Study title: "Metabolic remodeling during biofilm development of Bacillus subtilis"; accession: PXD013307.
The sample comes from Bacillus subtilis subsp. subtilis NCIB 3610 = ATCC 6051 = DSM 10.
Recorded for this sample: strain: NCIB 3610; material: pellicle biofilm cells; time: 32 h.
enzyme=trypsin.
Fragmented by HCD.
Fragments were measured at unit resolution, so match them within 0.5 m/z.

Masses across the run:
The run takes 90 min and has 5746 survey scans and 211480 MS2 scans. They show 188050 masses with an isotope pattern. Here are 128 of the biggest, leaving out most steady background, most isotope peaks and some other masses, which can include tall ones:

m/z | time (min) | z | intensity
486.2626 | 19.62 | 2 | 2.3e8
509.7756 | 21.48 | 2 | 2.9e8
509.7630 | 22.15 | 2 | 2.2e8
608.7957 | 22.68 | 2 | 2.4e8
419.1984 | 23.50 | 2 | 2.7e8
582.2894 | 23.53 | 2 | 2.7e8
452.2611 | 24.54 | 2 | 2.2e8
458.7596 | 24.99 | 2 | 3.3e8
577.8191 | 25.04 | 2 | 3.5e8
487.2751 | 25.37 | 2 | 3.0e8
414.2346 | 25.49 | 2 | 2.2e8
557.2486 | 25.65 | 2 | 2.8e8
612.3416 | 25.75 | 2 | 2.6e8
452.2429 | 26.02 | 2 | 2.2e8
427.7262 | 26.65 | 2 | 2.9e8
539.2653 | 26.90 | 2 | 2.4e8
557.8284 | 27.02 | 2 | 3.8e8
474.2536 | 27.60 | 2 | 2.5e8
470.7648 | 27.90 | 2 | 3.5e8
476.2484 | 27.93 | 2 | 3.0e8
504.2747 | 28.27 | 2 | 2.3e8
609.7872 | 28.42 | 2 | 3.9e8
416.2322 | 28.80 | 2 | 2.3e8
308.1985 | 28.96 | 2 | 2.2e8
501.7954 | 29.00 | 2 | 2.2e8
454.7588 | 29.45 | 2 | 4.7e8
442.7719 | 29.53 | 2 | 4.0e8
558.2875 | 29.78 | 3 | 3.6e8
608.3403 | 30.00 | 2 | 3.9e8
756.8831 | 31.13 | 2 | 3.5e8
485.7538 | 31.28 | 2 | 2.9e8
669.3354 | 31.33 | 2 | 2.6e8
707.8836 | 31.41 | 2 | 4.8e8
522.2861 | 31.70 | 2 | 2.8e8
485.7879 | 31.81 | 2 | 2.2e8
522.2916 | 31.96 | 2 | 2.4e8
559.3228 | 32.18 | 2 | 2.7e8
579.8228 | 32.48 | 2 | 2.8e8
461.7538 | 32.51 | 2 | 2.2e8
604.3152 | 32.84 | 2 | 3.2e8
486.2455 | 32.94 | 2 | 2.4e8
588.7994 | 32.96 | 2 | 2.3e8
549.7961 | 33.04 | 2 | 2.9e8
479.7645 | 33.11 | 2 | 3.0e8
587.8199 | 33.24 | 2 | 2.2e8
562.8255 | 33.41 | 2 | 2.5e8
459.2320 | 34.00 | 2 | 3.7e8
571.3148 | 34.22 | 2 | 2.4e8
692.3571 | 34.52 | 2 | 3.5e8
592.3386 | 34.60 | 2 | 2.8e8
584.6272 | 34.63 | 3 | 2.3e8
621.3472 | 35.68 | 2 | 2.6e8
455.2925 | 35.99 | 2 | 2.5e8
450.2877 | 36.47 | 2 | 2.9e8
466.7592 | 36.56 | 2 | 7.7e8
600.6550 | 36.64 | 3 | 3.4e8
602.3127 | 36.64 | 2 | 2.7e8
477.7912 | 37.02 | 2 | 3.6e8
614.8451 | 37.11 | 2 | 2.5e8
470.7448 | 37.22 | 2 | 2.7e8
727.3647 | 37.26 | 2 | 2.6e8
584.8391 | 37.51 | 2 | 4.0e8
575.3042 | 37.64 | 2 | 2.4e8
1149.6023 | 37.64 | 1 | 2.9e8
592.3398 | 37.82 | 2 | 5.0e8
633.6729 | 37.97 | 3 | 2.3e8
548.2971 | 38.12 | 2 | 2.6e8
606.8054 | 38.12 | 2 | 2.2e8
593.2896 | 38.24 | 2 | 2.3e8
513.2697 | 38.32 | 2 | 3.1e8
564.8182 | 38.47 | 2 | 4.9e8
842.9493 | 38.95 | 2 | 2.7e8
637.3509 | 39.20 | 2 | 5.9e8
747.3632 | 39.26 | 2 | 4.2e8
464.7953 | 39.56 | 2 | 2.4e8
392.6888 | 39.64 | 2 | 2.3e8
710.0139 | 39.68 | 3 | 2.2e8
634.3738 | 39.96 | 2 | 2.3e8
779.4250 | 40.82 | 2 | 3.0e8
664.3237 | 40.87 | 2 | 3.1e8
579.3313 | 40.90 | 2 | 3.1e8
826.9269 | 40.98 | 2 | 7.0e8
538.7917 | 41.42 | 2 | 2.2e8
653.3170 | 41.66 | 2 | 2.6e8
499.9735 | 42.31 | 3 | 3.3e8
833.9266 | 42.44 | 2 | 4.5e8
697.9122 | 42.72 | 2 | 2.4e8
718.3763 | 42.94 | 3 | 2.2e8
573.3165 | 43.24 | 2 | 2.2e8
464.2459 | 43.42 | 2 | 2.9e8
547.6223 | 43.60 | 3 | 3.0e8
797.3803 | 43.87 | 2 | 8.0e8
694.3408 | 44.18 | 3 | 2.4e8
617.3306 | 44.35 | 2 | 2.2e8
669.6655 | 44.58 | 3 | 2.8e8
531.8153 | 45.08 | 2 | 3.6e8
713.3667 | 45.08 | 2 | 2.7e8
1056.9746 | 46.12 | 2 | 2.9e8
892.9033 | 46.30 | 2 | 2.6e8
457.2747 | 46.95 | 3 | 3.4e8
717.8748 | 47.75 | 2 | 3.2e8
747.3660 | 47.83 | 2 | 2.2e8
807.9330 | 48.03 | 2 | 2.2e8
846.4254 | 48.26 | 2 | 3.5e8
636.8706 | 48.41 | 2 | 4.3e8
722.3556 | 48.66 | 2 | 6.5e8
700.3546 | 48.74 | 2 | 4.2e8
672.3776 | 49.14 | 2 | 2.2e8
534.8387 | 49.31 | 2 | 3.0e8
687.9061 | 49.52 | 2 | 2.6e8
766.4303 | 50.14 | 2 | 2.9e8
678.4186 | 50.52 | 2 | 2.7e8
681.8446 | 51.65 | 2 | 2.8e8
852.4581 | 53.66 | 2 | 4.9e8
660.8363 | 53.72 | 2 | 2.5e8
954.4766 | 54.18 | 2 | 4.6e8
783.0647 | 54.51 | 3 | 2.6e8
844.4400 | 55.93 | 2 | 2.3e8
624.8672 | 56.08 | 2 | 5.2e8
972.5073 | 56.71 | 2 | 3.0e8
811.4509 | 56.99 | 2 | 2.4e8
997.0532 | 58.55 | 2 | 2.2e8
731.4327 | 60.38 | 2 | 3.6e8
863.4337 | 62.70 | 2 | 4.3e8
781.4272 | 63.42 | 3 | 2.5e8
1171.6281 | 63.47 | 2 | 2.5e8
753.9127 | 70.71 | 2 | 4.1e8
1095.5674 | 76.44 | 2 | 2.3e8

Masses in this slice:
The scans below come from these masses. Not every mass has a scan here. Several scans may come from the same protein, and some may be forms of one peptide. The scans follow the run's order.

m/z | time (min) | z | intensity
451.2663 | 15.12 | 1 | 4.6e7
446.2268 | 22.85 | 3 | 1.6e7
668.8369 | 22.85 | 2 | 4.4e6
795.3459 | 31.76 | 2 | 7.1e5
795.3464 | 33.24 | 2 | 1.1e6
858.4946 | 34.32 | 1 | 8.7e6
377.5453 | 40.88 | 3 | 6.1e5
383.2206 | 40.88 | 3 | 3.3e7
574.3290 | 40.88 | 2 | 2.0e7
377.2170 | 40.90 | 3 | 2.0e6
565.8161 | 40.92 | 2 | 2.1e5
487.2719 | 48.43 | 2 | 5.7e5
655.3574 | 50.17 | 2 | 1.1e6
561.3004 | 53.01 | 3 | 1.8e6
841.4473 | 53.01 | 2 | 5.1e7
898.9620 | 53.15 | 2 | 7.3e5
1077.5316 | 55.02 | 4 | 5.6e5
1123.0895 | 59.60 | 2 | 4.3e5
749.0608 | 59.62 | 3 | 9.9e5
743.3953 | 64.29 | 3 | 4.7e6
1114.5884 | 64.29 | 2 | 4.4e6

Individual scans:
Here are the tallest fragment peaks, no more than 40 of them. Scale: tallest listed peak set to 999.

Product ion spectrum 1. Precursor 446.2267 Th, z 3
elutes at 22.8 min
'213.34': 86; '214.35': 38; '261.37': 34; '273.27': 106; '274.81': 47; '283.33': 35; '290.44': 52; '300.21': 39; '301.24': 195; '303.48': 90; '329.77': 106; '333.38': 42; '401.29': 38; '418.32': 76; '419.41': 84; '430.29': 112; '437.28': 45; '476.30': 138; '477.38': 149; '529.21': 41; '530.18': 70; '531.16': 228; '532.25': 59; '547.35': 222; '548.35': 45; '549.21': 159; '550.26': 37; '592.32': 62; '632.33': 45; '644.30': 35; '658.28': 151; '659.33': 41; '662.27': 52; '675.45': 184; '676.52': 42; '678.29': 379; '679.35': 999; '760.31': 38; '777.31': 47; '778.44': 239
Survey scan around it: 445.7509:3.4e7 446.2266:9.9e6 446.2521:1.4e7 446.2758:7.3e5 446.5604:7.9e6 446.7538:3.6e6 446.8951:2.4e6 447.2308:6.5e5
Suggested sequence: HYFTLQEDRK
Chance of being right: 0.99
Also possible: none in contention
From: Acireductone dioxygenase (mtnD, O31669)
Fragment annotation:
273.27	a2
301.24	b2
303.48	y2
401.29	y3-NH3
418.32	y3
430.29	b3-H2O
547.35	y4
548.35	y4 M+1
549.21	b4
550.26	b4 M+1
662.27	b5
675.45	y5
676.52	y5 M+1

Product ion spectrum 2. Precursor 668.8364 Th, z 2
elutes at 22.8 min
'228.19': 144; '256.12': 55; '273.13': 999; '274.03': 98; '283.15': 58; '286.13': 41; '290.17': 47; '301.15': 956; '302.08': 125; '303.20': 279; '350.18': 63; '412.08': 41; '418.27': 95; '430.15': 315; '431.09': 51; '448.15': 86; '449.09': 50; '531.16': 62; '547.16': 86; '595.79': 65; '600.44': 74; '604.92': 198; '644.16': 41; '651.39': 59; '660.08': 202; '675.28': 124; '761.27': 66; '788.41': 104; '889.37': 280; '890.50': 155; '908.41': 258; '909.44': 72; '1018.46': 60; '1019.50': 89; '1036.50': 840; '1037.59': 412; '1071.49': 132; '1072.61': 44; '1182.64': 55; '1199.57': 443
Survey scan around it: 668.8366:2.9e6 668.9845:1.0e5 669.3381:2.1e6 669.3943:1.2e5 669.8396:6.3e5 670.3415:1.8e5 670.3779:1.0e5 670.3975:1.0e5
Same neutral mass as scan 1, in a different charge state and at about the same time. Shared peaks include scan 1's b2, y2, y3, y4 and y5.
Suggested sequence: HYFTLQEDRK
Chance of being right: 0.99
Also possible: none in contention
From: Acireductone dioxygenase (mtnD, O31669)
Fragment annotation:
273.13	a2
283.15	b2-H2O
286.13	y2-NH3
301.15	b2
303.20	y2
418.27	y3
430.15	b3-H2O
448.15	b3
531.16	b4-H2O
547.16	y4
595.79	b9++
600.44	y9++
644.16	b5-H2O
660.08	parent-H2O++
675.28	y5
788.41	y6
889.37	y7
890.50	y7 M+1
1018.46	y8-H2O
1019.50	y8-NH3
1036.50	y8
1037.59	y8 M+1
1182.64	y9-NH3
1199.57	y9

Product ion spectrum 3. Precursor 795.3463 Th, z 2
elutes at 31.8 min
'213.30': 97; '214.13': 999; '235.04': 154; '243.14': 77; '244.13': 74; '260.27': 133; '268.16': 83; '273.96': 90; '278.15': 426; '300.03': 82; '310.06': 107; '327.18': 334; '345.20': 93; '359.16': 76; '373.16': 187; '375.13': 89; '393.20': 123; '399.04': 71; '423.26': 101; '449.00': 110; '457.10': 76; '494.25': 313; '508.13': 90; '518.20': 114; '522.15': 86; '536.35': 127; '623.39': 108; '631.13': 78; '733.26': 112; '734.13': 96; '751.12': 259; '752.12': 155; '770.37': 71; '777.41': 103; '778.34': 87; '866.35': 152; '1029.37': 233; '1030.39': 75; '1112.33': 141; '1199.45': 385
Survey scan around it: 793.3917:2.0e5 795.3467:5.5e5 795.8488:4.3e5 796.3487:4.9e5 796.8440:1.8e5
Suggested sequence: NVISM[Oxidation]YDQETDMK
Chance of being right: 0.99
Also possible: none in contention
From: Immunity protein YqcF (yqcF, P45941)
Fragment annotation:
214.13	b2
278.15	y2
310.06	b3-NH3
327.18	b3
375.13	y3-H2O
393.20	y3
494.25	y4
623.39	y5 or y10-H2O++
733.26	y6-H2O
866.35	y7
1029.37	y8
1030.39	y8 M+1

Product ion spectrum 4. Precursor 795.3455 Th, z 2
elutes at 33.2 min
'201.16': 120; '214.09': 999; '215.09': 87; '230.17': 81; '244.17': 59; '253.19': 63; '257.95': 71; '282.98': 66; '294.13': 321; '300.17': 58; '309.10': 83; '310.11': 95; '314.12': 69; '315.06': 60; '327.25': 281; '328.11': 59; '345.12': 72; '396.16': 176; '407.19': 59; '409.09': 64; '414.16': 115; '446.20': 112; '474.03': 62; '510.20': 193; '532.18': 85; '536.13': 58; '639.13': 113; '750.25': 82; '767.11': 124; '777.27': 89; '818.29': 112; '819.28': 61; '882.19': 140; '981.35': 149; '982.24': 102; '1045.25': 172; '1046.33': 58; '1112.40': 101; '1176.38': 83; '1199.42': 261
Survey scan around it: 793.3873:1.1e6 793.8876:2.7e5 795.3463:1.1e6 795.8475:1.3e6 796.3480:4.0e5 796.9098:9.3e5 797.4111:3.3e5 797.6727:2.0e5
Suggested sequence: NVISMYDQETDM[Oxidation]K
Chance of being right: 0.99
Also possible: none in contention
From: Immunity protein YqcF (yqcF, P45941)
Fragment annotation:
214.09	b2
294.13	y2
309.10	b3-H2O
310.11	b3-NH3
327.25	b3
396.16	b4-H2O
409.09	y3
414.16	b4
510.20	y4
639.13	y5
750.25	y6-NH3
767.11	y6
882.19	y7
1045.25	y8
1046.33	y8 M+1
1176.38	y9

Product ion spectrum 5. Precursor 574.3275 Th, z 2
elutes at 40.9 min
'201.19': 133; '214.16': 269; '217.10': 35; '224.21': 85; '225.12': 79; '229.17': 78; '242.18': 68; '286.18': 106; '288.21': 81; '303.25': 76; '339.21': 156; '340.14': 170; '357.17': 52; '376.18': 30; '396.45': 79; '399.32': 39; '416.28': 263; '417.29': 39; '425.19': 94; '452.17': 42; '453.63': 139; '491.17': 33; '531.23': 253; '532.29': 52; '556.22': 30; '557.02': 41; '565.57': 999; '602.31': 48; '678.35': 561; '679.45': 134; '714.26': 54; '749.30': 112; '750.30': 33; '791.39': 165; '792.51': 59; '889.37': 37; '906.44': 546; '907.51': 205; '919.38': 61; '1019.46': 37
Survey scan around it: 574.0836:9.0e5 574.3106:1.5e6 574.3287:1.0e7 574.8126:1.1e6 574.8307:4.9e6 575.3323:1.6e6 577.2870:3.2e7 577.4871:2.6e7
Suggested sequence: QIDIFDIKR
Chance of being right: 0.99
Also possible: none in contention
From: Immunity protein YqcF (yqcF, P45941)
Fragment annotation:
214.16	a2
224.21	b2-H2O
242.18	b2
286.18	y2-NH3
303.25	y2
339.21	b3-H2O
340.14	b3-NH3
357.17	b3
396.45	y6++
399.32	y3-NH3
416.28	y3
417.29	y3 M+1
452.17	b4-H2O
453.63	y7++
531.23	y4
532.29	y4 M+1
565.57	parent-H2O++
678.35	y5
679.45	y5 M+1
714.26	b6-H2O
791.39	y6
792.51	y6 M+1
889.37	y7-NH3
906.44	y7
907.51	y7 M+1
1019.46	y8

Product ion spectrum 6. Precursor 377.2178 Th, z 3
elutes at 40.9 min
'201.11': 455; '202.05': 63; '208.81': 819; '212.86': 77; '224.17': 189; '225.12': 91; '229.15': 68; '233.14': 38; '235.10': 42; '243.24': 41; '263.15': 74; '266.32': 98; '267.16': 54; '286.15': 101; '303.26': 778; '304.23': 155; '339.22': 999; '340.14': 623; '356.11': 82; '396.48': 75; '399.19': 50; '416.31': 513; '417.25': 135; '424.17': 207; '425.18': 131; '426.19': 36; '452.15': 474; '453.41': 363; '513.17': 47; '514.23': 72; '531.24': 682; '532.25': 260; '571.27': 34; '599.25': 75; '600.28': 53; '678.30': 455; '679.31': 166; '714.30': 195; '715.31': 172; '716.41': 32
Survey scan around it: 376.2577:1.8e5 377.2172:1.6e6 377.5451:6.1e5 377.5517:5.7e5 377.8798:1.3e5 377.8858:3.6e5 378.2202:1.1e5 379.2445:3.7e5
Compared with scan 5, this peptide measures about 18.01 Da lighter. Shared peaks include that scan's y2, y3, y4, y5 and y6++. Shifted by that mass: that scan's b3 to 339.22.
Suggested sequence: QID[Dehydrated]IFDIKR
Chance of being right: 0.85
Also possible: none in contention
From: Immunity protein YqcF (yqcF, P45941)
Fragment annotation:
208.81	y3++
224.17	b2-H2O
266.32	y4++
286.15	y2-NH3
303.26	y2
339.22	b3
396.48	y6++
399.19	y3-NH3
416.31	y3
417.25	y3 M+1
452.15	b4
514.23	y4-NH3
531.24	y4
532.25	y4 M+1
599.25	b5
678.30	y5
679.31	y5 M+1
714.30	b6

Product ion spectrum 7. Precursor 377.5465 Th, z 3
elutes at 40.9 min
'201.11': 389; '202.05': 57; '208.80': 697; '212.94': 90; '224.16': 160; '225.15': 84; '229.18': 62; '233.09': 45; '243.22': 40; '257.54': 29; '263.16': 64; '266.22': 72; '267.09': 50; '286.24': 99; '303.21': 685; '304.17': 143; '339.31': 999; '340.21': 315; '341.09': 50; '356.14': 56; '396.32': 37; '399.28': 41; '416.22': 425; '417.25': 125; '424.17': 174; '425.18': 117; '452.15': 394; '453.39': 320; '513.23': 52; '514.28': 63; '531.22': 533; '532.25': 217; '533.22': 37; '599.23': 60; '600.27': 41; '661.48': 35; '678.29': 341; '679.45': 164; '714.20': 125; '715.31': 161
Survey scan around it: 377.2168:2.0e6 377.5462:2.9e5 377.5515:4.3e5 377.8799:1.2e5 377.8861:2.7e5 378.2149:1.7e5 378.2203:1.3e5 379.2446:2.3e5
Relative to scan 5, this peptide measures about 17.02 Da lighter. Shared peaks include scan 5's y2, y3, y4, y5 and y6++.
Suggested sequence: [Gln->pyro-Glu]-QIDIFDIKR
Chance of being right: 0.99
Also possible: none in contention
From: Immunity protein YqcF (yqcF, P45941)
Fragment annotation:
208.80	y3++
266.22	y4++
286.24	y2-NH3
303.21	y2
396.32	y6++
399.28	y3-NH3
416.22	y3
417.25	y3 M+1
531.22	y4
532.25	y4 M+1
678.29	y5
679.45	y5 M+1
715.31	b6

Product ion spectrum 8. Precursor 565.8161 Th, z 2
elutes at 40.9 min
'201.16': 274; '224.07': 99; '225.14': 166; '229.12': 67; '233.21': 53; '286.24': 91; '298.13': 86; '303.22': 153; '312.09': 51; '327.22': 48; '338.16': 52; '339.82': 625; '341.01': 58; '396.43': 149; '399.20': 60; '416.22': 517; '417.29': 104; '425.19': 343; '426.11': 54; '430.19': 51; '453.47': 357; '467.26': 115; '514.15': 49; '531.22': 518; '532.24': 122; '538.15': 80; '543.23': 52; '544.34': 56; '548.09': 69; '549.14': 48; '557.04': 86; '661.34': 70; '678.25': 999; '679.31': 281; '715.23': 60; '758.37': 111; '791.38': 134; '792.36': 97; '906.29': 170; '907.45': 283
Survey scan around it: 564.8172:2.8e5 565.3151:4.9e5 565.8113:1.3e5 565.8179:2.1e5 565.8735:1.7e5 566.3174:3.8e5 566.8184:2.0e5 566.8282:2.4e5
Same neutral mass as scan 7, at another charge and at about the same time. Shared peaks include that scan's b6, y2, y3, y4, y5 and y6++.
Suggested sequence: [Gln->pyro-Glu]-QIDIFDIKR
Chance of being right: 0.99
Also possible: none in contention
From: Immunity protein YqcF (yqcF, P45941)
Fragment annotation:
225.14	b2
286.24	y2-NH3
303.22	y2
312.09	a3
339.82	y5++ or b3
396.43	y6++
399.20	y3-NH3
416.22	y3
417.29	y3 M+1
453.47	y7++ or b4
514.15	y4-NH3
531.22	y4
532.24	y4 M+1
557.04	parent-H2O++
661.34	y5-NH3
678.25	y5
679.31	y5 M+1
715.23	b6
791.38	y6
906.29	y7

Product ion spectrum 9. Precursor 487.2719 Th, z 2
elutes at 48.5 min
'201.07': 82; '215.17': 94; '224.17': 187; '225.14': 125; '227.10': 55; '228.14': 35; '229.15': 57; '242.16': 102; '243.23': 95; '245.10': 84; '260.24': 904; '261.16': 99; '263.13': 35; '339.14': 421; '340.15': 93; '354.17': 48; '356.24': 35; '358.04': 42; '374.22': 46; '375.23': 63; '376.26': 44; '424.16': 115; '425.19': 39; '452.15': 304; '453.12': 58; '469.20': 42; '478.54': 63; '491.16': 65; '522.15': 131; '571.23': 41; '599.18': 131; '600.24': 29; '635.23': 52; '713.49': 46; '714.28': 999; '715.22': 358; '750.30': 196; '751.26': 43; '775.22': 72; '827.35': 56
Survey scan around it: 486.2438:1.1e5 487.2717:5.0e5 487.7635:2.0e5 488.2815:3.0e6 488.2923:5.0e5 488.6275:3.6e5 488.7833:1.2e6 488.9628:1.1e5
Against scan 6, this peptide measures about 156.10 Da lighter. Recurring here: scan 6's b3, b4, b5 and b6. Moved by the same mass: that scan's y3 to 260.24 (y2 here), y4 to 375.23 (y3 here), y5 to 522.15 (y4 here).
Suggested sequence: QID[Dehydrated]IFDIK
Chance of being right: 0.85
Also possible: none in contention
From: Immunity protein YqcF (yqcF, P45941)
Fragment annotation:
224.17	b2-H2O
242.16	b2
260.24	y2
339.14	b3
375.23	y3
424.16	a4
452.15	b4
453.12	b4 M+1
522.15	y4
571.23	a5
599.18	b5
600.24	b5 M+1
635.23	y5
714.28	b6
715.22	b6 M+1

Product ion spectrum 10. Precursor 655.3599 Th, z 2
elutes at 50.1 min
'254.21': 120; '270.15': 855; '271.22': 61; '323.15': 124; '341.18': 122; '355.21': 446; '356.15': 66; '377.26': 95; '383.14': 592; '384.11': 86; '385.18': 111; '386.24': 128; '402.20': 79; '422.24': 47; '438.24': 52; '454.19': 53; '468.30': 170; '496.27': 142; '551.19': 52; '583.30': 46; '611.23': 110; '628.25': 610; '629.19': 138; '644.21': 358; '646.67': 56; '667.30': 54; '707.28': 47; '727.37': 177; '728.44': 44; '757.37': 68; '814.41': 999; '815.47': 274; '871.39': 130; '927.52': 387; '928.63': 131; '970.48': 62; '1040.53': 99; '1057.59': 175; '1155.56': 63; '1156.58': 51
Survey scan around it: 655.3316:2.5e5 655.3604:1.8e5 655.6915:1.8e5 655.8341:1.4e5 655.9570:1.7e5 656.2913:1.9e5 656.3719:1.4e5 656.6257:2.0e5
Suggested sequence: PGDLISVPENIR
Chance of being right: 0.99
Also possible: none in contention
From: Acireductone dioxygenase (mtnD, O31669)
Fragment annotation:
270.15	b3 or y2-H2O
355.21	a4 or y6-H2O++
383.14	b4
384.11	b4 M+1
385.18	y3-NH3
402.20	y3
468.30	a5
496.27	b5
583.30	b6
611.23	y5-NH3
628.25	y5
629.19	y5 M+1
727.37	y6
728.44	y6 M+1
814.41	y7
815.47	y7 M+1
927.52	y8
928.63	y8 M+1
1040.53	y9
1155.56	y10
1156.58	y10 M+1

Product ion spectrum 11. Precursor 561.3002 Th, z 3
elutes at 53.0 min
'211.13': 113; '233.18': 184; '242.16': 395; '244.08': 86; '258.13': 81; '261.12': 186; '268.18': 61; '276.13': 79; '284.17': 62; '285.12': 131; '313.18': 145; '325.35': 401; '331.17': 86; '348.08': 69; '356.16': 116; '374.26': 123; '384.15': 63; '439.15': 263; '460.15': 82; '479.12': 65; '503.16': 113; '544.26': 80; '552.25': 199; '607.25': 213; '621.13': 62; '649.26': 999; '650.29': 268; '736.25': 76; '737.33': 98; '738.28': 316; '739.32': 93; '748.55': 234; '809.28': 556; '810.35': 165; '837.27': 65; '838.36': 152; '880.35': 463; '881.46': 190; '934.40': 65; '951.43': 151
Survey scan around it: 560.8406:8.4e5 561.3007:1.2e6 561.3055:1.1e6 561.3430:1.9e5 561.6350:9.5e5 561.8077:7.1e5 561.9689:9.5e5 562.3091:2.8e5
Suggested sequence: IFVTTEGWVPIYEK
Chance of being right: 0.99
Also possible: none in contention
From: Acireductone dioxygenase (mtnD, O31669)
Fragment annotation:
233.18	a2
258.13	y2-H2O
261.12	b2
276.13	y2
325.35	y5++
439.15	y3
544.26	b5-H2O
552.25	y4
649.26	y5
650.29	y5 M+1

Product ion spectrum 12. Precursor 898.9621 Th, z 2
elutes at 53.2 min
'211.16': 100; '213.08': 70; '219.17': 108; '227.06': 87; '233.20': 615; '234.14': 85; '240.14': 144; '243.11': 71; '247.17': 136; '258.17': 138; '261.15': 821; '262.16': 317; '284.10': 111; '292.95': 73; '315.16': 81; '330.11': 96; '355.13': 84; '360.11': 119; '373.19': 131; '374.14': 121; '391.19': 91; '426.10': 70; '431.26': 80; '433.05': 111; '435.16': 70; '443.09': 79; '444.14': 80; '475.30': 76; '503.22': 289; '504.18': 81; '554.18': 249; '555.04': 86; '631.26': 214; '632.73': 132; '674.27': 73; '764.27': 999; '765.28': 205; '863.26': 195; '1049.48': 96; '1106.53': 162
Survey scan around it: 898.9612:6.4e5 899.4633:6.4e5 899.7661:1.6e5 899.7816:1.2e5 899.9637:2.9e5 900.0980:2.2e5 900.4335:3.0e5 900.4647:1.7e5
Relative to scan 11, the neutral mass is about 115.03 Da heavier. The peaks in common include scan 11's b2. Shifted by that mass: that scan's y2 to 391.19 (y3 here), y3 to 554.18 (y4 here), y5 to 764.27 (y6 here).
Suggested sequence: IFVTTEGWVPIYEKD
Chance of being right: 0.99
Also possible: none in contention
From: Acireductone dioxygenase (mtnD, O31669)
Fragment annotation:
233.20	a2
243.11	b2-H2O
261.15	b2
360.11	b3
373.19	y3-H2O
391.19	y3
443.09	b4-H2O
554.18	y4
555.04	y4 M+1
674.27	b6-NH3
764.27	y6
765.28	y6 M+1
863.26	y7
1049.48	y8
1106.53	y9

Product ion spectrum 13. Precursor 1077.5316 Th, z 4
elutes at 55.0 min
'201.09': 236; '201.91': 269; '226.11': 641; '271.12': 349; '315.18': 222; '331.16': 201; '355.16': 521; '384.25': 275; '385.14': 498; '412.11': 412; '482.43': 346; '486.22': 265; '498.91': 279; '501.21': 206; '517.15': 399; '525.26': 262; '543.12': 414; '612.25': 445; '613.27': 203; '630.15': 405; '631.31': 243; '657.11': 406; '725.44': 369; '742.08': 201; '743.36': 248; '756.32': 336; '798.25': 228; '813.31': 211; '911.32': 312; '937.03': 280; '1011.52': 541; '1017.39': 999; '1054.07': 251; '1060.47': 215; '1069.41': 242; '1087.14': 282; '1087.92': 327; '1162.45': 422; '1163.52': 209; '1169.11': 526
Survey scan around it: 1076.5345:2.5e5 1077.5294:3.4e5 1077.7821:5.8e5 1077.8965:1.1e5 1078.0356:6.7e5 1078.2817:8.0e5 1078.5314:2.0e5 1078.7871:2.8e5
Suggested sequence: NSSIDILSVSDQPQEGITSYSTLGLSDHSINYEVNGTPLR
Chance of being right: 0.90
Also possible: none in contention
From: Immunity protein YqcF (yqcF, P45941)
Fragment annotation:
201.91	b2
385.14	y3
486.22	y4
517.15	b5
525.26	y5-H2O or y9++
543.12	y5
630.15	b6
657.11	y6
743.36	b7
756.32	y7
813.31	b8-NH3
911.32	b9-H2O
1087.14	y20++
1162.45	y10
1163.52	y10 M+1

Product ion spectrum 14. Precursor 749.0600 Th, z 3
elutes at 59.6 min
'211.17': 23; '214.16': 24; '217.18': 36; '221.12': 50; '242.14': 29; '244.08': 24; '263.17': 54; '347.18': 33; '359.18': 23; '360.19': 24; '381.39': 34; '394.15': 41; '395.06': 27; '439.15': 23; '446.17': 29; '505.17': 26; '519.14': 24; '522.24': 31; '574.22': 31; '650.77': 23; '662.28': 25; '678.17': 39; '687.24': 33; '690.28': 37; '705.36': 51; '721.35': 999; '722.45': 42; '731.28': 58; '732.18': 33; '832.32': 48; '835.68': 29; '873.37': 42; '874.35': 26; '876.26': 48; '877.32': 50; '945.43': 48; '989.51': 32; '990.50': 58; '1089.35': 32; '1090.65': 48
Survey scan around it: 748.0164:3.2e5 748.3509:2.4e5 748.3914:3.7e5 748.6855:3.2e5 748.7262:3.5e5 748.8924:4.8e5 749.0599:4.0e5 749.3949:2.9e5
Suggested sequence: NVTWLM[Oxidation]ALPISEGELQVAEK selected as M+1
Chance of being right: 0.90
Also possible: none in contention
From: Immunity protein YqcF (yqcF, P45941)
Fragment annotation:
214.16	b2
347.18	y3
446.17	y4
574.22	y5
687.24	y6
832.32	b7
873.37	y8
874.35	y8 M+1
945.43	b8

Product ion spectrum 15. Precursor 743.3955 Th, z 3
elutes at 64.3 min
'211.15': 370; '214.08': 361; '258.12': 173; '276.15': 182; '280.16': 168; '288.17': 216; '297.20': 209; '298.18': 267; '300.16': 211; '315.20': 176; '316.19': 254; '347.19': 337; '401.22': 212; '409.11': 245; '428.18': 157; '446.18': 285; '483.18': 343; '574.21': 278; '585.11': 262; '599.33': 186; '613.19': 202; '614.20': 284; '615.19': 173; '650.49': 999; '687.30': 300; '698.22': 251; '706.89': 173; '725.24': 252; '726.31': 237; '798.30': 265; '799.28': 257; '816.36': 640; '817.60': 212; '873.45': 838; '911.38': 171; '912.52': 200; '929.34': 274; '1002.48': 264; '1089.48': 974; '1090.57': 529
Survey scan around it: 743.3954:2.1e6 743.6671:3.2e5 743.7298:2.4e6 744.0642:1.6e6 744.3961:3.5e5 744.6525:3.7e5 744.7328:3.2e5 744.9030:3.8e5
Suggested sequence: NVTWLMALPISEGELQVAEK
Chance of being right: 0.99
Also possible: none in contention
From: Immunity protein YqcF (yqcF, P45941)
Fragment annotation:
214.08	b2
258.12	y2-H2O
276.15	y2
315.20	b3
347.19	y3
428.18	y4-H2O
446.18	y4
483.18	b4-H2O
574.21	y5
614.20	b5
650.49	y12++
687.30	y6
706.89	y13++ or b13++
798.30	b7-H2O or y7-H2O
816.36	y7 or b7
873.45	y8
911.38	b8-H2O
929.34	b8
1002.48	y9
1089.48	y10
1090.57	y10 M+1

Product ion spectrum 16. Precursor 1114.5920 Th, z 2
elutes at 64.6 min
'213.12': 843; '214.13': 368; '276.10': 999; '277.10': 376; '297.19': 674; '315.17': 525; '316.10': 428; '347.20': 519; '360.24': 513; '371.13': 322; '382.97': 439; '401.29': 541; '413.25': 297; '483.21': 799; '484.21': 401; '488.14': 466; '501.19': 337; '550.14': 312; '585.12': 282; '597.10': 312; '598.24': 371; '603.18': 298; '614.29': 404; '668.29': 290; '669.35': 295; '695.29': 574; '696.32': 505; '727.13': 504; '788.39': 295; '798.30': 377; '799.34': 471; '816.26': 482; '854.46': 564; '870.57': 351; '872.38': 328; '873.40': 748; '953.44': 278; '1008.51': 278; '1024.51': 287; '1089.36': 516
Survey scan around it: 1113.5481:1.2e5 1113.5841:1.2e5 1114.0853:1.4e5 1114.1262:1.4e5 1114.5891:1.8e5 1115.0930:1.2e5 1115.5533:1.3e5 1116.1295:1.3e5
Same neutral mass as scan 15, in a different charge state and at about the same time. Shared peaks include scan 15's b3, b5, y2, y3, y8 and y10.
Suggested sequence: NVTWLMALPISEGELQVAEK
Chance of being right: 0.90
Also possible: none in contention
From: Immunity protein YqcF (yqcF, P45941)
Fragment annotation:
276.10	y2
297.19	b3-H2O
315.17	b3
347.20	y3
483.21	b4-H2O
501.19	b4
614.29	b5
669.35	y6-H2O
788.39	a7
798.30	b7-H2O
799.34	b7-NH3 or y7-NH3
816.26	b7 or y7
873.40	y8
1008.51	b9-H2O
1089.36	y10

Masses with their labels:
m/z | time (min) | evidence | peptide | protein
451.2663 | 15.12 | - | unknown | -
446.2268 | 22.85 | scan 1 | HYFTLQEDRK | mtnD
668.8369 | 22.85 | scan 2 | HYFTLQEDRK | mtnD
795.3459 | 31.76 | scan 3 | NVISM[Oxidation]YDQETDMK | yqcF
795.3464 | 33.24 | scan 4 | NVISMYDQETDM[Oxidation]K | yqcF
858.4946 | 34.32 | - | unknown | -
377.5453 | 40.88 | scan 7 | [Gln->pyro-Glu]-QIDIFDIKR | yqcF
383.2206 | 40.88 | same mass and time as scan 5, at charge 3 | QIDIFDIKR | yqcF
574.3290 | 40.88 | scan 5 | QIDIFDIKR | yqcF
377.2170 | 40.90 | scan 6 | QID[Dehydrated]IFDIKR | yqcF
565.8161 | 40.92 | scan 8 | [Gln->pyro-Glu]-QIDIFDIKR | yqcF
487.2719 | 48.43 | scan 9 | QID[Dehydrated]IFDIK | yqcF
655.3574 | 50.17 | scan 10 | PGDLISVPENIR | mtnD
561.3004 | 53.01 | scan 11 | IFVTTEGWVPIYEK | mtnD
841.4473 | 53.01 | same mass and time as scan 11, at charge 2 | IFVTTEGWVPIYEK | mtnD
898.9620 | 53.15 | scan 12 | IFVTTEGWVPIYEKD | mtnD
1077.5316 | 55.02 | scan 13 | NSSIDILSVSDQPQEGITSYSTLGLSDHSINYEVNGTPLR | yqcF
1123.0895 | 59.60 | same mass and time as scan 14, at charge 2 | NVTWLM[Oxidation]ALPISEGELQVAEK selected as M+1 | yqcF
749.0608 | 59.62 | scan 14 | NVTWLM[Oxidation]ALPISEGELQVAEK selected as M+1 | yqcF
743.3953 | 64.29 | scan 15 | NVTWLMALPISEGELQVAEK | yqcF
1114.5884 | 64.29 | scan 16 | NVTWLMALPISEGELQVAEK | yqcF

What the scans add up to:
- Scans 1, 2, 10, 11 and 12: 4 peptides of Acireductone dioxygenase (mtnD, O31669). These scans cover residues 133-154 and 160-174 of its 178 residues.
- Scans 3, 4, 5, 6, 7, 8, 9, 13, 14, 15 and 16: 5 peptides of Immunity protein YqcF (yqcF, P45941). These scans cover residues 33-72, 112-124, 147-166 and 180-188 of its 192 residues.